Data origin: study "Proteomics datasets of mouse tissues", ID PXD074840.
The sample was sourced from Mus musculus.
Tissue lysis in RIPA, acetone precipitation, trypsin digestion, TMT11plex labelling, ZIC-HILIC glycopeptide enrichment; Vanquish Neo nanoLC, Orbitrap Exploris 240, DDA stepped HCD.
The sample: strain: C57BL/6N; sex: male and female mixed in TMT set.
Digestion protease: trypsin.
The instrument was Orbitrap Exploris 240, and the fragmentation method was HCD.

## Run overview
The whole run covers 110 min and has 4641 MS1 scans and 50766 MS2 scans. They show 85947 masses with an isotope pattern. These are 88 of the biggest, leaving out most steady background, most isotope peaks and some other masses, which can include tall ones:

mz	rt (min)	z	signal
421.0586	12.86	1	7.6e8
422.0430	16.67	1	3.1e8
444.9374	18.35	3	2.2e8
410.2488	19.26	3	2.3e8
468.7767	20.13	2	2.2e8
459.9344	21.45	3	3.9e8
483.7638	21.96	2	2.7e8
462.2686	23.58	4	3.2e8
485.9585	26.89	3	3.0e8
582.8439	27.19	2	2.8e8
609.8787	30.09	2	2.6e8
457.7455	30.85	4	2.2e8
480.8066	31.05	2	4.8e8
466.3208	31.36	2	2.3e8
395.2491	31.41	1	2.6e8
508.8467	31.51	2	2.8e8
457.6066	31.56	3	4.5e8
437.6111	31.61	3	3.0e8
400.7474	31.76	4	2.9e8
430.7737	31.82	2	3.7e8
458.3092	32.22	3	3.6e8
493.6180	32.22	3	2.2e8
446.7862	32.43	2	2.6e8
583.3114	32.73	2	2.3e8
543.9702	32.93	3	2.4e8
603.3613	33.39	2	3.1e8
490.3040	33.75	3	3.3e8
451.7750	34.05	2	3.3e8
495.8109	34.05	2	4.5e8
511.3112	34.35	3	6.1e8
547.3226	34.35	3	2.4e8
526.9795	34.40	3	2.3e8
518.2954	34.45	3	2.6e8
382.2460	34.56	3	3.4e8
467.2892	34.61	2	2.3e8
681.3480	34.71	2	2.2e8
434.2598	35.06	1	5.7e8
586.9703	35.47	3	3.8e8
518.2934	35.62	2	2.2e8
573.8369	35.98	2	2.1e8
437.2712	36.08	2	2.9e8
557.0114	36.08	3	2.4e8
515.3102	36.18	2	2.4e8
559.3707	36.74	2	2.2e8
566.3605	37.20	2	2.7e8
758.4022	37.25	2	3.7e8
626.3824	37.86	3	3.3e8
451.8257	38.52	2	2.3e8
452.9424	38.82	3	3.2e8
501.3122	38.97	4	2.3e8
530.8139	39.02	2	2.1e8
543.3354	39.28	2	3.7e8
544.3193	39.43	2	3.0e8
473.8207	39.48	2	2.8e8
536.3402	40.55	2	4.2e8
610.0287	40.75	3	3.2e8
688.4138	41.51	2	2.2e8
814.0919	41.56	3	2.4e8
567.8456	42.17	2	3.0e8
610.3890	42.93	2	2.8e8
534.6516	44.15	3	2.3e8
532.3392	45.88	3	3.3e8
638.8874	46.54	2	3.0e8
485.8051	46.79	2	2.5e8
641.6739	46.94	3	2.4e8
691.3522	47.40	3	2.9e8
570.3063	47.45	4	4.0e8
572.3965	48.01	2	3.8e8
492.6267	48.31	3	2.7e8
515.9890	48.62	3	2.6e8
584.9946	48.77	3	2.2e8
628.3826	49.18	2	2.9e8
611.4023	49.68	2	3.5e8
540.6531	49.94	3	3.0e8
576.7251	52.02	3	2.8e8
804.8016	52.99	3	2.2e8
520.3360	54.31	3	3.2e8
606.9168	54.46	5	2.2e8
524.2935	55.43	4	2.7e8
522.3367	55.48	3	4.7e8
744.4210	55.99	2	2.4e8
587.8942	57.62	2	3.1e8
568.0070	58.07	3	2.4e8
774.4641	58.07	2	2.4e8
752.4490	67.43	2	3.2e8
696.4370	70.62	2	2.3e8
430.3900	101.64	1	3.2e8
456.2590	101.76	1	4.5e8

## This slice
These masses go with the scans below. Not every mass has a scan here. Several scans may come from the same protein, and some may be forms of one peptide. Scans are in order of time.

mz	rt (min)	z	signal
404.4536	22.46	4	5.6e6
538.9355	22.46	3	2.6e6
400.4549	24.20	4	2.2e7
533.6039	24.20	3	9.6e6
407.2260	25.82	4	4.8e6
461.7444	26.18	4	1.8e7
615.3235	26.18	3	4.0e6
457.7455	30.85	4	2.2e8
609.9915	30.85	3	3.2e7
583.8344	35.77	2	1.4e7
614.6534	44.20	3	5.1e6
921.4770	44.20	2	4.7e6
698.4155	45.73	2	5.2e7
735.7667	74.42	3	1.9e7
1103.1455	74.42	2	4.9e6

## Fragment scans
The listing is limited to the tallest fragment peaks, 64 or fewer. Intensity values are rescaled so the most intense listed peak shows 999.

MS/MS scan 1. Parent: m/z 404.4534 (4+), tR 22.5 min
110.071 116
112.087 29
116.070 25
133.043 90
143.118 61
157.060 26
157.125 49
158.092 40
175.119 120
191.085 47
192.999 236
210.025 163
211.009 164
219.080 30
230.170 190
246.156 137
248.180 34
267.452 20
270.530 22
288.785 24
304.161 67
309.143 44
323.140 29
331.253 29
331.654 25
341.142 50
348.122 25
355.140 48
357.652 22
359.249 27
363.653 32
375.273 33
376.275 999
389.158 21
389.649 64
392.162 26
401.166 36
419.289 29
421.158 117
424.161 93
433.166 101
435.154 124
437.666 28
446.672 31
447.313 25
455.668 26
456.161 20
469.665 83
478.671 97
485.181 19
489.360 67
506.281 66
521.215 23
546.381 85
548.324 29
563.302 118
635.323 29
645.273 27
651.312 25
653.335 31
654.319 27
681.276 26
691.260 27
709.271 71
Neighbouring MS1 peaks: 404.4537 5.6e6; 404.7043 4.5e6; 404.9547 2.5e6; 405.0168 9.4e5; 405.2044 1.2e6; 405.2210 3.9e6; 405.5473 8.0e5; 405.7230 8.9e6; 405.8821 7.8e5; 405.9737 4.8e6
Likeliest peptide: M[Oxidation]AEHSHC[Carbamidomethyl]SLGIK[TMT6plex] - 0.99
From: Acyl-coenzyme A synthetase ACSM2, mitochondrial (Acsm2, Q8K0L3)
Peak identities:
- 110.07: imm H
- 133.04: imm C(cam)
- 191.09: a(2)
- 219.08: b(2)
- 230.17: tag ion
- 348.12: b(3)
- 355.14: b(6)++
- 359.25: y(1)-NH3
- 376.28: y(1)
- 435.15: b(7)++
- 469.67: b(8)-H2O++
- 478.67: b(8)++
- 485.18: b(4)
- 489.36: y(2)
- 546.38: y(3)
- 645.27: b(6)-CH4SO
- 681.28: a(6)
- 691.26: b(6)-H2O
- 709.27: b(6)

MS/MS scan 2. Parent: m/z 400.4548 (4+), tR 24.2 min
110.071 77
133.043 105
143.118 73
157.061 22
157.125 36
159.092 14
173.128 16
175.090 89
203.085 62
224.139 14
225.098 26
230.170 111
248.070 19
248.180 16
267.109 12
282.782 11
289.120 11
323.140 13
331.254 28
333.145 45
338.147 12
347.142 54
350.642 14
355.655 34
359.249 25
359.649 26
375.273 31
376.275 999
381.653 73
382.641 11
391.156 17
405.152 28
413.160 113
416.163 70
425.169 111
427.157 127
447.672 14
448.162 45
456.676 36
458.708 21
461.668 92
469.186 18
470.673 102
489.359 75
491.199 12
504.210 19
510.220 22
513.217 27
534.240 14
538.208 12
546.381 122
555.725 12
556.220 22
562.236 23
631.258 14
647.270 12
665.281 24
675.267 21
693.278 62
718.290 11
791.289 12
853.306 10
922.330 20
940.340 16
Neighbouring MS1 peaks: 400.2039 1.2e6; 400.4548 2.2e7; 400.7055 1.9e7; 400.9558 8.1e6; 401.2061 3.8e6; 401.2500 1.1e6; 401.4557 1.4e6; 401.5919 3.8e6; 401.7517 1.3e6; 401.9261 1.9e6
Compared with scan 1, the neutral mass is about 15.99 Da lighter. The peaks in common include that scan's y(1), y(2) and y(3). Shifted by that mass, divided by the ion's charge: scan 1's b(2) to 203.09, b(4) to 469.19, b(6) to 693.28, b(6)++ to 347.14, b(7)++ to 427.16.
Likeliest peptide: MAEHSHC[Carbamidomethyl]SLGIK[TMT6plex] - 0.99
From: Acyl-coenzyme A synthetase ACSM2, mitochondrial (Acsm2, Q8K0L3)
Peak identities:
- 110.07: imm H
- 133.04: imm C(cam)
- 175.09: a(2)
- 203.09: b(2)
- 225.10: internal-HS
- 230.17: tag ion
- 248.07: internal-C[Carbamidomethyl]S
- 267.11: internal-EH
- 338.15: internal-AEH
- 347.14: b(6)++
- 359.25: y(1)-NH3
- 376.28: y(1)
- 427.16: b(7)++
- 461.67: b(8)-H2O++
- 469.19: b(4)
- 470.67: b(8)++
- 489.36: y(2)
- 491.20: internal-EHSH
- 538.21: b(5)-H2O
- 546.38: y(3)
- 555.73: b(10)++
- 556.22: b(5)
- 665.28: a(6)
- 675.27: b(6)-H2O
- 693.28: b(6)
- 853.31: b(7)
- 922.33: b(8)-H2O
- 940.34: b(8)

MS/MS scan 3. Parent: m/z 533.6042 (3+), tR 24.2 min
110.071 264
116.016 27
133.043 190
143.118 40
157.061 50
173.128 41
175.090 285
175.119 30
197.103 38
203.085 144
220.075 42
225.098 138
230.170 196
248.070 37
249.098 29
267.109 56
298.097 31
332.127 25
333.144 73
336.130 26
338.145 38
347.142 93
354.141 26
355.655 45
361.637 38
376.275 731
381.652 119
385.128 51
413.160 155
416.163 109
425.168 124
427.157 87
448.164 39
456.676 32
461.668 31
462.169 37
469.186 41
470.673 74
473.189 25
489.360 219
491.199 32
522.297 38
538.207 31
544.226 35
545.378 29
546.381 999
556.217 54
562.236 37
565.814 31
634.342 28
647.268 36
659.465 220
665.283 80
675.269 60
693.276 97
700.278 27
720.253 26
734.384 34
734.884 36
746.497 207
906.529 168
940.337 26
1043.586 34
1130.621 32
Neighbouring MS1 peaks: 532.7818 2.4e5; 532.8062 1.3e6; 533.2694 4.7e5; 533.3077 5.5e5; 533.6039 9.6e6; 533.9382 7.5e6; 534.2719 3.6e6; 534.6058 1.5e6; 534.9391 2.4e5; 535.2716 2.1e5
Same neutral mass as scan 2, in a different charge state and at about the same time. Shared peaks include that scan's b(6), b(6)++, b(7)++, b(8), b(8)++, y(1), y(2) and y(3).
Likeliest peptide: MAEHSHC[Carbamidomethyl]SLGIK[TMT6plex] - 0.99
From: Acyl-coenzyme A synthetase ACSM2, mitochondrial (Acsm2, Q8K0L3)
Peak identities:
- 110.07: imm H
- 133.04: imm C(cam)
- 175.09: a(2)
- 197.10: internal-HS-CO
- 203.09: b(2)
- 220.08: internal-C[Carbamidomethyl]S-CO
- 225.10: internal-HS
- 230.17: tag ion
- 248.07: internal-C[Carbamidomethyl]S
- 249.10: internal-EH-H2O
- 267.11: internal-EH
- 298.10: internal-HC[Carbamidomethyl]
- 332.13: b(3)
- 336.13: internal-EHS-H2O
- 338.15: internal-AEH
- 347.14: b(6)++
- 354.14: internal-EHS
- 376.28: y(1)
- 385.13: internal-SHC[Carbamidomethyl]
- 427.16: b(7)++
- 461.67: b(8)-H2O++
- 469.19: b(4)
- 470.67: b(8)++
- 489.36: y(2)
- 491.20: internal-EHSH
- 522.30: y(7)++
- 538.21: b(5)-H2O
- 546.38: y(3)
- 556.22: b(5)
- 565.81: y(8)++
- 634.34: y(9)++
- 659.47: y(4)
- 665.28: a(6)
- 675.27: b(6)-H2O
- 693.28: b(6)
- 734.38: y(11)++
- 734.88: y(11)++ isotope
- 746.50: y(5)
- 906.53: y(6)
- 940.34: b(8)
- 1043.59: y(7)
- 1130.62: y(8)

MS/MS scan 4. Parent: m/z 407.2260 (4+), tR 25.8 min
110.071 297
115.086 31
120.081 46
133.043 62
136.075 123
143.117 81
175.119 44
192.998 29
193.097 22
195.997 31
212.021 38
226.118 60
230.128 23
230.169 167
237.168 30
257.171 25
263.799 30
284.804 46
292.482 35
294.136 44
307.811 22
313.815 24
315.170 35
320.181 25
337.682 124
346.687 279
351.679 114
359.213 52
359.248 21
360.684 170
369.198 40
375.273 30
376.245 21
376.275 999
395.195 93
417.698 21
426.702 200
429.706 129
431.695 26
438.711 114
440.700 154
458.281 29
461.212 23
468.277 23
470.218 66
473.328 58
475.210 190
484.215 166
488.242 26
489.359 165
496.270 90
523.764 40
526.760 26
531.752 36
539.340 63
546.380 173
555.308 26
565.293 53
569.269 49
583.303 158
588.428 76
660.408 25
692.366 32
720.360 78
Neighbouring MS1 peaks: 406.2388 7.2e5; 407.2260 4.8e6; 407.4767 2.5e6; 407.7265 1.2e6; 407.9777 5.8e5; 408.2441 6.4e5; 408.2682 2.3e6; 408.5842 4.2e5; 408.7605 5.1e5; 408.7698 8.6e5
Relative to scan 3, the neutral mass is about 27.08 Da heavier. Shared peaks include that scan's y(1), y(2) and y(3). Moved by the same mass, divided by the ion's charge: scan 3's b(3) to 359.21 (b(1) here), b(4) to 496.27 (b(2) here), b(5) to 583.30 (b(3) here), b(6) to 720.36 (b(4) here), b(6)++ to 360.68 (b(4)++ here).
Likeliest peptide: [TMT6plex]-EHSHC[Carbamidomethyl]SLGIK[TMT6plex] - 0.99
From: Acyl-coenzyme A synthetase ACSM2, mitochondrial (Acsm2, Q8K0L3)
Peak identities:
- 110.07: imm H
- 133.04: imm C(cam)
- 230.17: tag ion
- 294.14: b(5)+++
- 351.68: b(4)-H2O++
- 359.21: b(1)
- 359.25: y(1)-NH3
- 360.68: b(4)++
- 376.28: y(1)
- 431.70: b(5)-H2O++
- 440.70: b(5)++
- 468.28: a(2)
- 475.21: b(6)-H2O++
- 484.22: b(6)++
- 489.36: y(2)
- 496.27: b(2)
- 531.75: b(7)-H2O++
- 546.38: y(3)
- 555.31: a(3)
- 565.29: b(3)-H2O
- 569.27: b(8)++
- 583.30: b(3)
- 692.37: a(4)
- 720.36: b(4)

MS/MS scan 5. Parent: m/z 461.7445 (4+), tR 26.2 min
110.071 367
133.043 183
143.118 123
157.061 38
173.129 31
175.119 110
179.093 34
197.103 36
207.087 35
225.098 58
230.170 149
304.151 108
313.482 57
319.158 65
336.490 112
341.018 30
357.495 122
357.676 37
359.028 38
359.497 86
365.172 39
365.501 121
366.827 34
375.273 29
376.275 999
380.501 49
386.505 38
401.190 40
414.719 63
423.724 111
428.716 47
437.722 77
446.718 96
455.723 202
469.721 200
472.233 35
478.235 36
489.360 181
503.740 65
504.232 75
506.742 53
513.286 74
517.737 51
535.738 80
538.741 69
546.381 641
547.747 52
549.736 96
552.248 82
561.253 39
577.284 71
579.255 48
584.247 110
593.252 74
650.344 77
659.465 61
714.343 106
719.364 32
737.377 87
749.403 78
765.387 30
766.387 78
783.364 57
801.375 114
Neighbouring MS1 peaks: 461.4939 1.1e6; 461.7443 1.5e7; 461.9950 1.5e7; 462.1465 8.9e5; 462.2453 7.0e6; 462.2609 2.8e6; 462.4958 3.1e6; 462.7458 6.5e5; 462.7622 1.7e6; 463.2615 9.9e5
Compared with scan 1, the neutral mass is about 229.16 Da heavier. Shared peaks include scan 1's y(1), y(2) and y(3). Shifted by that mass, divided by the ion's charge: that scan's b(3) to 577.28, b(4) to 714.34, b(6)++ to 469.72, b(7)++ to 549.74, b(8)++ to 593.25.
Likeliest peptide: [TMT6plex]-M[Oxidation]AEHSHC[Carbamidomethyl]SLGIK[TMT6plex] - 0.99
From: Acyl-coenzyme A synthetase ACSM2, mitochondrial (Acsm2, Q8K0L3)
Peak identities:
- 110.07: imm H
- 133.04: imm C(cam)
- 197.10: internal-HS-CO
- 207.09: internal-HS-H2O
- 225.10: internal-HS
- 230.17: tag ion
- 313.48: b(6)+++
- 357.68: b(4)++
- 366.83: b(7)+++
- 376.28: y(1)
- 401.19: b(5)++
- 469.72: b(6)++
- 489.36: y(2)
- 513.29: y(7)-H2O++
- 546.38: y(3)
- 549.74: b(7)++
- 577.28: b(3)
- 584.25: b(8)-H2O++
- 593.25: b(8)++
- 650.34: b(4)-CH4SO
- 659.47: y(4)
- 714.34: b(4)
- 737.38: b(5)-CH4SO
- 783.36: b(5)-H2O
- 801.38: b(5)

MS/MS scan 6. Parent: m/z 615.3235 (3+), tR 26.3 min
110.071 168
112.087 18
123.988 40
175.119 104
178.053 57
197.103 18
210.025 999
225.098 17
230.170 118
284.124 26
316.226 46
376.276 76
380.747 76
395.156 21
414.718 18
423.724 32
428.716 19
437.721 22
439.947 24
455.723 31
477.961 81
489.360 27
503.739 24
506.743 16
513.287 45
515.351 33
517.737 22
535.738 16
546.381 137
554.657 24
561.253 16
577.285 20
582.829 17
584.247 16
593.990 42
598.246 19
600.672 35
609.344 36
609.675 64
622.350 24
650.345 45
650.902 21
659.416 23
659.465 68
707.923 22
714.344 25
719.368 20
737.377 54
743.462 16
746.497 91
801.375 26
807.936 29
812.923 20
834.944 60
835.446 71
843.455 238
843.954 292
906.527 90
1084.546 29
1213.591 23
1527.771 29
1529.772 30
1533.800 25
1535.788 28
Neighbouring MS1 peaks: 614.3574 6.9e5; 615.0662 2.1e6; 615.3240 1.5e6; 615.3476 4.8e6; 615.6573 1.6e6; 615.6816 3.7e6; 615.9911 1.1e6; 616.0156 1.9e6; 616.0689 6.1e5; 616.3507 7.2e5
The same neutral mass as scan 5, in a different charge state and at about the same time. The peaks in common include scan 5's b(3), b(4), b(5), y(1), y(2), y(3) and y(4).
Likeliest peptide: [TMT6plex]-M[Oxidation]AEHSHC[Carbamidomethyl]SLGIK[TMT6plex] - 0.99
From: Acyl-coenzyme A synthetase ACSM2, mitochondrial (Acsm2, Q8K0L3)
Peak identities:
- 110.07: imm H
- 230.17: tag ion
- 376.28: y(1)
- 489.36: y(2)
- 513.29: y(7)-H2O++
- 546.38: y(3)
- 577.29: b(3)
- 584.25: b(8)-H2O++
- 593.99: prec-CH4SO+++
- 650.35: b(4)-CH4SO
- 659.47: y(4)
- 714.34: b(4)
- 737.38: b(5)-CH4SO
- 746.50: y(5)
- 801.38: b(5)
- 906.53: y(6)

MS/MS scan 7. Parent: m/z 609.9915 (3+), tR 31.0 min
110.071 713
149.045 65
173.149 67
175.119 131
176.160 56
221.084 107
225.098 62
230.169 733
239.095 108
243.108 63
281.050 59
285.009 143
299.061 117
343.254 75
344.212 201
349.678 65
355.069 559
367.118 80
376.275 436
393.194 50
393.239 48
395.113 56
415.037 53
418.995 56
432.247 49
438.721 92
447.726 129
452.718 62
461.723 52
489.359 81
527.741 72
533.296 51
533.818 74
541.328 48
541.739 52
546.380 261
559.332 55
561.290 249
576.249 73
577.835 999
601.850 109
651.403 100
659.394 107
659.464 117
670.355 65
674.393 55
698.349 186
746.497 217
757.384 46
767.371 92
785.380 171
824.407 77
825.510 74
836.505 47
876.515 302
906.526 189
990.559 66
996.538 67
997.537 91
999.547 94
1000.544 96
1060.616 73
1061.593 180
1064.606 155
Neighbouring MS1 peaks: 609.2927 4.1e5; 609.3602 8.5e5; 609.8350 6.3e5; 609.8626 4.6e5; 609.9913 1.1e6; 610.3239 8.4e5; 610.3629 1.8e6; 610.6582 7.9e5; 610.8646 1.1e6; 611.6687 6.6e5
Against scan 3, this peptide measures about 229.16 Da heavier. Recurring here: that scan's y(1), y(2), y(3), y(4), y(5) and y(6). Moved by the same mass, divided by the ion's charge: that scan's b(2) to 432.25, b(3) to 561.29, b(4) to 698.35, b(5) to 785.38, b(6)++ to 461.72.
Likeliest peptide: [TMT6plex]-MAEHSHC[Carbamidomethyl]SLGIK[TMT6plex] - 0.99
From: Acyl-coenzyme A synthetase ACSM2, mitochondrial (Acsm2, Q8K0L3)
Peak identities:
- 110.07: imm H
- 230.17: tag ion
- 349.68: b(4)++
- 376.28: y(1)
- 393.19: b(5)++
- 432.25: b(2)
- 452.72: b(6)-H2O++
- 461.72: b(6)++
- 489.36: y(2)
- 533.30: a(3)
- 541.74: b(7)++
- 546.38: y(3)
- 561.29: b(3)
- 576.25: b(8)-H2O++
- 659.46: y(4)
- 670.36: a(4)
- 698.35: b(4)
- 746.50: y(5)
- 757.38: a(5)
- 767.37: b(5)-H2O
- 785.38: b(5)
- 906.53: y(6)

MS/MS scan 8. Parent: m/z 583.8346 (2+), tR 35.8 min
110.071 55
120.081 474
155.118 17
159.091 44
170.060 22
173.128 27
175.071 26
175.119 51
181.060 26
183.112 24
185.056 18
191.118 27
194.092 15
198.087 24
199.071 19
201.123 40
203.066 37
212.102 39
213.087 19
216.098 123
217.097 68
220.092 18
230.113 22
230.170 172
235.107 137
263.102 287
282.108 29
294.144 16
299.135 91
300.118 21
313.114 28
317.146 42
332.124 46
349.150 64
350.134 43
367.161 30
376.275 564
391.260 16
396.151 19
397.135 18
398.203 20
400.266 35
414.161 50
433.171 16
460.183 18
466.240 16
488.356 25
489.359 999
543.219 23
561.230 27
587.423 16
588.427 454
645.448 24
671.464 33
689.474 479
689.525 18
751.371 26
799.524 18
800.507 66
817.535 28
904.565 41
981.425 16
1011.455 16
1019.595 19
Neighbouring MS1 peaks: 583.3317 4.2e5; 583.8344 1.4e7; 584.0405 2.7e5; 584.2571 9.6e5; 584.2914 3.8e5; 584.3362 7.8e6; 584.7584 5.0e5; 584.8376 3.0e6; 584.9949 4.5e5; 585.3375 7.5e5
Likeliest peptide: FDSQTVLK[TMT6plex] - 0.99
From: Acyl-coenzyme A synthetase ACSM2, mitochondrial (Acsm2, Q8K0L3)
Peak identities:
- 120.08: imm F
- 173.13: internal-TV-CO
- 175.07: internal-DS-CO
- 183.11: internal-TV-H2O
- 185.06: internal-DS-H2O
- 198.09: internal-SQ-H2O
- 201.12: internal-TV
- 203.07: internal-DS
- 212.10: internal-QT-H2O
- 216.10: internal-SQ
- 230.11: internal-QT
- 230.17: tag ion
- 235.11: a(2)
- 263.10: b(2)
- 299.14: internal-SQT-H2O
- 317.15: internal-SQT
- 332.12: b(3)-H2O
- 350.13: b(3)
- 376.28: y(1)
- 400.27: y(5)-H2O++
- 460.18: b(4)-H2O
- 489.36: y(2)
- 561.23: b(5)-H2O
- 588.43: y(3)
- 671.46: y(4)-H2O
- 689.47: y(4)
- 799.52: y(5)-H2O
- 800.51: y(5)-NH3
- 817.54: y(5)
- 904.57: y(6)
- 1019.60: y(7)

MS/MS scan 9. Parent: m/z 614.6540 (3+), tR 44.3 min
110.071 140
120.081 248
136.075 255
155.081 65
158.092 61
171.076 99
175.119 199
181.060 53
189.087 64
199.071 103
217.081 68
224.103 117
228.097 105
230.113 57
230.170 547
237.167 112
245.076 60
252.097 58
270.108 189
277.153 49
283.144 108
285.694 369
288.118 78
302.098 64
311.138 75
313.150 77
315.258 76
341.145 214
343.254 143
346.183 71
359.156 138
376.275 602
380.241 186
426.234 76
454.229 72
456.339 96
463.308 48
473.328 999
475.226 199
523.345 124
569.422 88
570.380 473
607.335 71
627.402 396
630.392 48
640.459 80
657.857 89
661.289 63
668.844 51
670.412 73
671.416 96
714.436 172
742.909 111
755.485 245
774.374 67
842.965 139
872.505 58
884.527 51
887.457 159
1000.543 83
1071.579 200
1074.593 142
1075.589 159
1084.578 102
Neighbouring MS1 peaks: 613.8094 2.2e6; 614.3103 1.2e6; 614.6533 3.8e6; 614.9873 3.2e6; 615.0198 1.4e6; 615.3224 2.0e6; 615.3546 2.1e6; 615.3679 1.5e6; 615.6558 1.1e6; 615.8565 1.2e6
Likeliest peptide: ESAAIYFTSGTSGPPK[TMT6plex] - 0.99
From: Acyl-coenzyme A synthetase ACSM2, mitochondrial (Acsm2, Q8K0L3)
Peak identities:
- 120.08: imm F
- 136.08: imm Y
- 155.08: internal-GP
- 189.09: a(2)
- 199.07: b(2)-H2O
- 217.08: b(2)
- 230.11: internal-SAA
- 230.17: tag ion
- 237.17: y(2)++
- 270.11: b(3)-H2O
- 277.15: internal-IY
- 283.14: internal-YF-CO
- 285.69: y(3)++
- 288.12: b(3)
- 311.14: internal-YF
- 341.15: b(4)-H2O
- 359.16: b(4)
- 376.28: y(1)
- 454.23: b(5)-H2O
- 473.33: y(2)
- 570.38: y(3)
- 627.40: y(4)
- 714.44: y(5)
- 872.51: y(7)

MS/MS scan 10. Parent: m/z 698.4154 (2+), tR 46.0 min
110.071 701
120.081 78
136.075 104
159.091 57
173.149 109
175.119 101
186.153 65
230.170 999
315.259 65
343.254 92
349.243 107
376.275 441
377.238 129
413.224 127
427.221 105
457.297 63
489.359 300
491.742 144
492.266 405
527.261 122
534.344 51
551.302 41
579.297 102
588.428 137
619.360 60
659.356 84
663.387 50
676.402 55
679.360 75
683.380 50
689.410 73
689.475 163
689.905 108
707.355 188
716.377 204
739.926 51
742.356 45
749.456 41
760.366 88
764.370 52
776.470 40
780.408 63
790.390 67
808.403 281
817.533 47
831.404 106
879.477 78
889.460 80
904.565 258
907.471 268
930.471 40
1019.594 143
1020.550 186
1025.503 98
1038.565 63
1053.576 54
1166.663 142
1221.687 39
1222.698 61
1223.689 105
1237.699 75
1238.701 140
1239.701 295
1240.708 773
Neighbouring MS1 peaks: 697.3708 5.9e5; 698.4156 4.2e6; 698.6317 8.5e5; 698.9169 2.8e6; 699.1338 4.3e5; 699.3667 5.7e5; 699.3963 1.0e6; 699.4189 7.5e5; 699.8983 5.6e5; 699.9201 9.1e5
Compared with scan 8, the neutral mass is about 229.16 Da heavier. Shared peaks include that scan's y(1), y(2), y(3), y(4), y(5), y(6) and y(7). Shifted by that mass: that scan's b(2) to 492.27, b(3) to 579.30.
Likeliest peptide: [TMT6plex]-FDSQTVLK[TMT6plex] - 0.99
From: Acyl-coenzyme A synthetase ACSM2, mitochondrial (Acsm2, Q8K0L3)
Peak identities:
- 120.08: imm F
- 230.17: tag ion
- 349.24: a(1)
- 376.28: y(1)
- 377.24: b(1)
- 489.36: y(2)
- 492.27: b(2)
- 551.30: a(3)
- 579.30: b(3)
- 588.43: y(3)
- 679.36: a(4)
- 689.41: prec-H2O++
- 689.48: y(4)
- 689.91: prec-NH3++
- 707.36: b(4)
- 780.41: a(5)
- 790.39: b(5)-H2O
- 808.40: b(5)
- 817.53: y(5)
- 879.48: a(6)
- 889.46: b(6)-H2O
- 904.57: y(6)
- 907.47: b(6)
- 1019.59: y(7)
- 1020.55: b(7)

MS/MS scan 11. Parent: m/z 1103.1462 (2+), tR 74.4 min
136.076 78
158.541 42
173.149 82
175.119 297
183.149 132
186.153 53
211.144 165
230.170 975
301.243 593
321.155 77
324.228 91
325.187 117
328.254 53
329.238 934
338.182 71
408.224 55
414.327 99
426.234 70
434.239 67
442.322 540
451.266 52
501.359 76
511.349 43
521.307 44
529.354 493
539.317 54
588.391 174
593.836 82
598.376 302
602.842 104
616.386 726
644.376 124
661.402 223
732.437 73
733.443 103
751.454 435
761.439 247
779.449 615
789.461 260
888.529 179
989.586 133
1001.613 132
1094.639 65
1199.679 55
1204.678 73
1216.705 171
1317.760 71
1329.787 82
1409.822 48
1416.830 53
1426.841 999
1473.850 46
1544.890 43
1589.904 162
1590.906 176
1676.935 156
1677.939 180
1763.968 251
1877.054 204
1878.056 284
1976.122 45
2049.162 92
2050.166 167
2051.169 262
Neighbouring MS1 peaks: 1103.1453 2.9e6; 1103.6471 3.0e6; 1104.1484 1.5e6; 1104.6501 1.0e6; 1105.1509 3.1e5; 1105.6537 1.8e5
Likeliest peptide: [TMT6plex]-VLSSYPINTLVGAPIIYR - 0.99
From: Acyl-coenzyme A synthetase ACSM2, mitochondrial (Acsm2, Q8K0L3)
Peak identities:
- 136.08: imm Y
- 175.12: y(1)
- 183.15: internal-PI-CO
- 211.14: internal-PI
- 230.17: tag ion
- 301.24: a(1)
- 321.16: y(2)-NH3
- 324.23: internal-PII
- 325.19: internal-PIN
- 329.24: b(1)
- 338.18: y(2)
- 414.33: a(2)
- 426.23: internal-PINT
- 434.24: y(3)-NH3
- 442.32: b(2)
- 451.27: y(3)
- 501.36: a(3)
- 511.35: b(3)-H2O
- 529.35: b(3)
- 539.32: internal-PINTL
- 588.39: a(4)
- 598.38: b(4)-H2O
- 616.39: b(4)
- 644.38: y(5)-NH3
- 661.40: y(5)
- 732.44: y(6)
- 751.45: a(5)
- 761.44: b(5)-H2O
- 779.45: b(5)
- 789.46: y(7)
- 888.53: y(8)
- 989.59: b(7)
- 1001.61: y(9)
- 1094.64: prec-NH3++
- 1199.68: y(11)-NH3
- 1204.68: b(9)
- 1216.71: y(11)
- 1317.76: b(10)
- 1329.79: y(12)
- 1409.82: y(13)-NH3
- 1416.83: b(11)
- 1426.84: y(13)
- 1473.85: b(12)
- 1544.89: b(13)
- 1589.90: y(14)
- 1590.91: y(14) isotope
- 1676.94: y(15)
- 1677.94: y(15) isotope
- 1763.97: y(16)
- 1877.05: y(17)
- 1878.06: y(17) isotope

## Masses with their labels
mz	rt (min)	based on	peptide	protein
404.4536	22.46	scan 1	M[Oxidation]AEHSHC[Carbamidomethyl]SLGIK[TMT6plex]	Acsm2
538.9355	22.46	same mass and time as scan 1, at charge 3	M[Oxidation]AEHSHC[Carbamidomethyl]SLGIK[TMT6plex]	Acsm2
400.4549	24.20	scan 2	MAEHSHC[Carbamidomethyl]SLGIK[TMT6plex]	Acsm2
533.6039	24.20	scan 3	MAEHSHC[Carbamidomethyl]SLGIK[TMT6plex]	Acsm2
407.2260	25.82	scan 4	[TMT6plex]-EHSHC[Carbamidomethyl]SLGIK[TMT6plex]	Acsm2
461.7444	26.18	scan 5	[TMT6plex]-M[Oxidation]AEHSHC[Carbamidomethyl]SLGIK[TMT6plex]	Acsm2
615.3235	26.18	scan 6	[TMT6plex]-M[Oxidation]AEHSHC[Carbamidomethyl]SLGIK[TMT6plex]	Acsm2
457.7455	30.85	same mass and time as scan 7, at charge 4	[TMT6plex]-MAEHSHC[Carbamidomethyl]SLGIK[TMT6plex]	Acsm2
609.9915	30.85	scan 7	[TMT6plex]-MAEHSHC[Carbamidomethyl]SLGIK[TMT6plex]	Acsm2
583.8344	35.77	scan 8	FDSQTVLK[TMT6plex]	Acsm2
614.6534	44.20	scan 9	ESAAIYFTSGTSGPPK[TMT6plex]	Acsm2
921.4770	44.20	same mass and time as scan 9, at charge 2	ESAAIYFTSGTSGPPK[TMT6plex]	Acsm2
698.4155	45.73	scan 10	[TMT6plex]-FDSQTVLK[TMT6plex]	Acsm2
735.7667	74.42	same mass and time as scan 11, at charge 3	[TMT6plex]-VLSSYPINTLVGAPIIYR	Acsm2
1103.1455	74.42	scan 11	[TMT6plex]-VLSSYPINTLVGAPIIYR	Acsm2

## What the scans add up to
- Scans 1, 2, 3, 4, 5, 6, 7, 8, 9, 10 and 11: 5 peptides of Acyl-coenzyme A synthetase ACSM2, mitochondrial (Acsm2, Q8K0L3). These scans cover residues 214-241 and 292-317 of its 575 residues.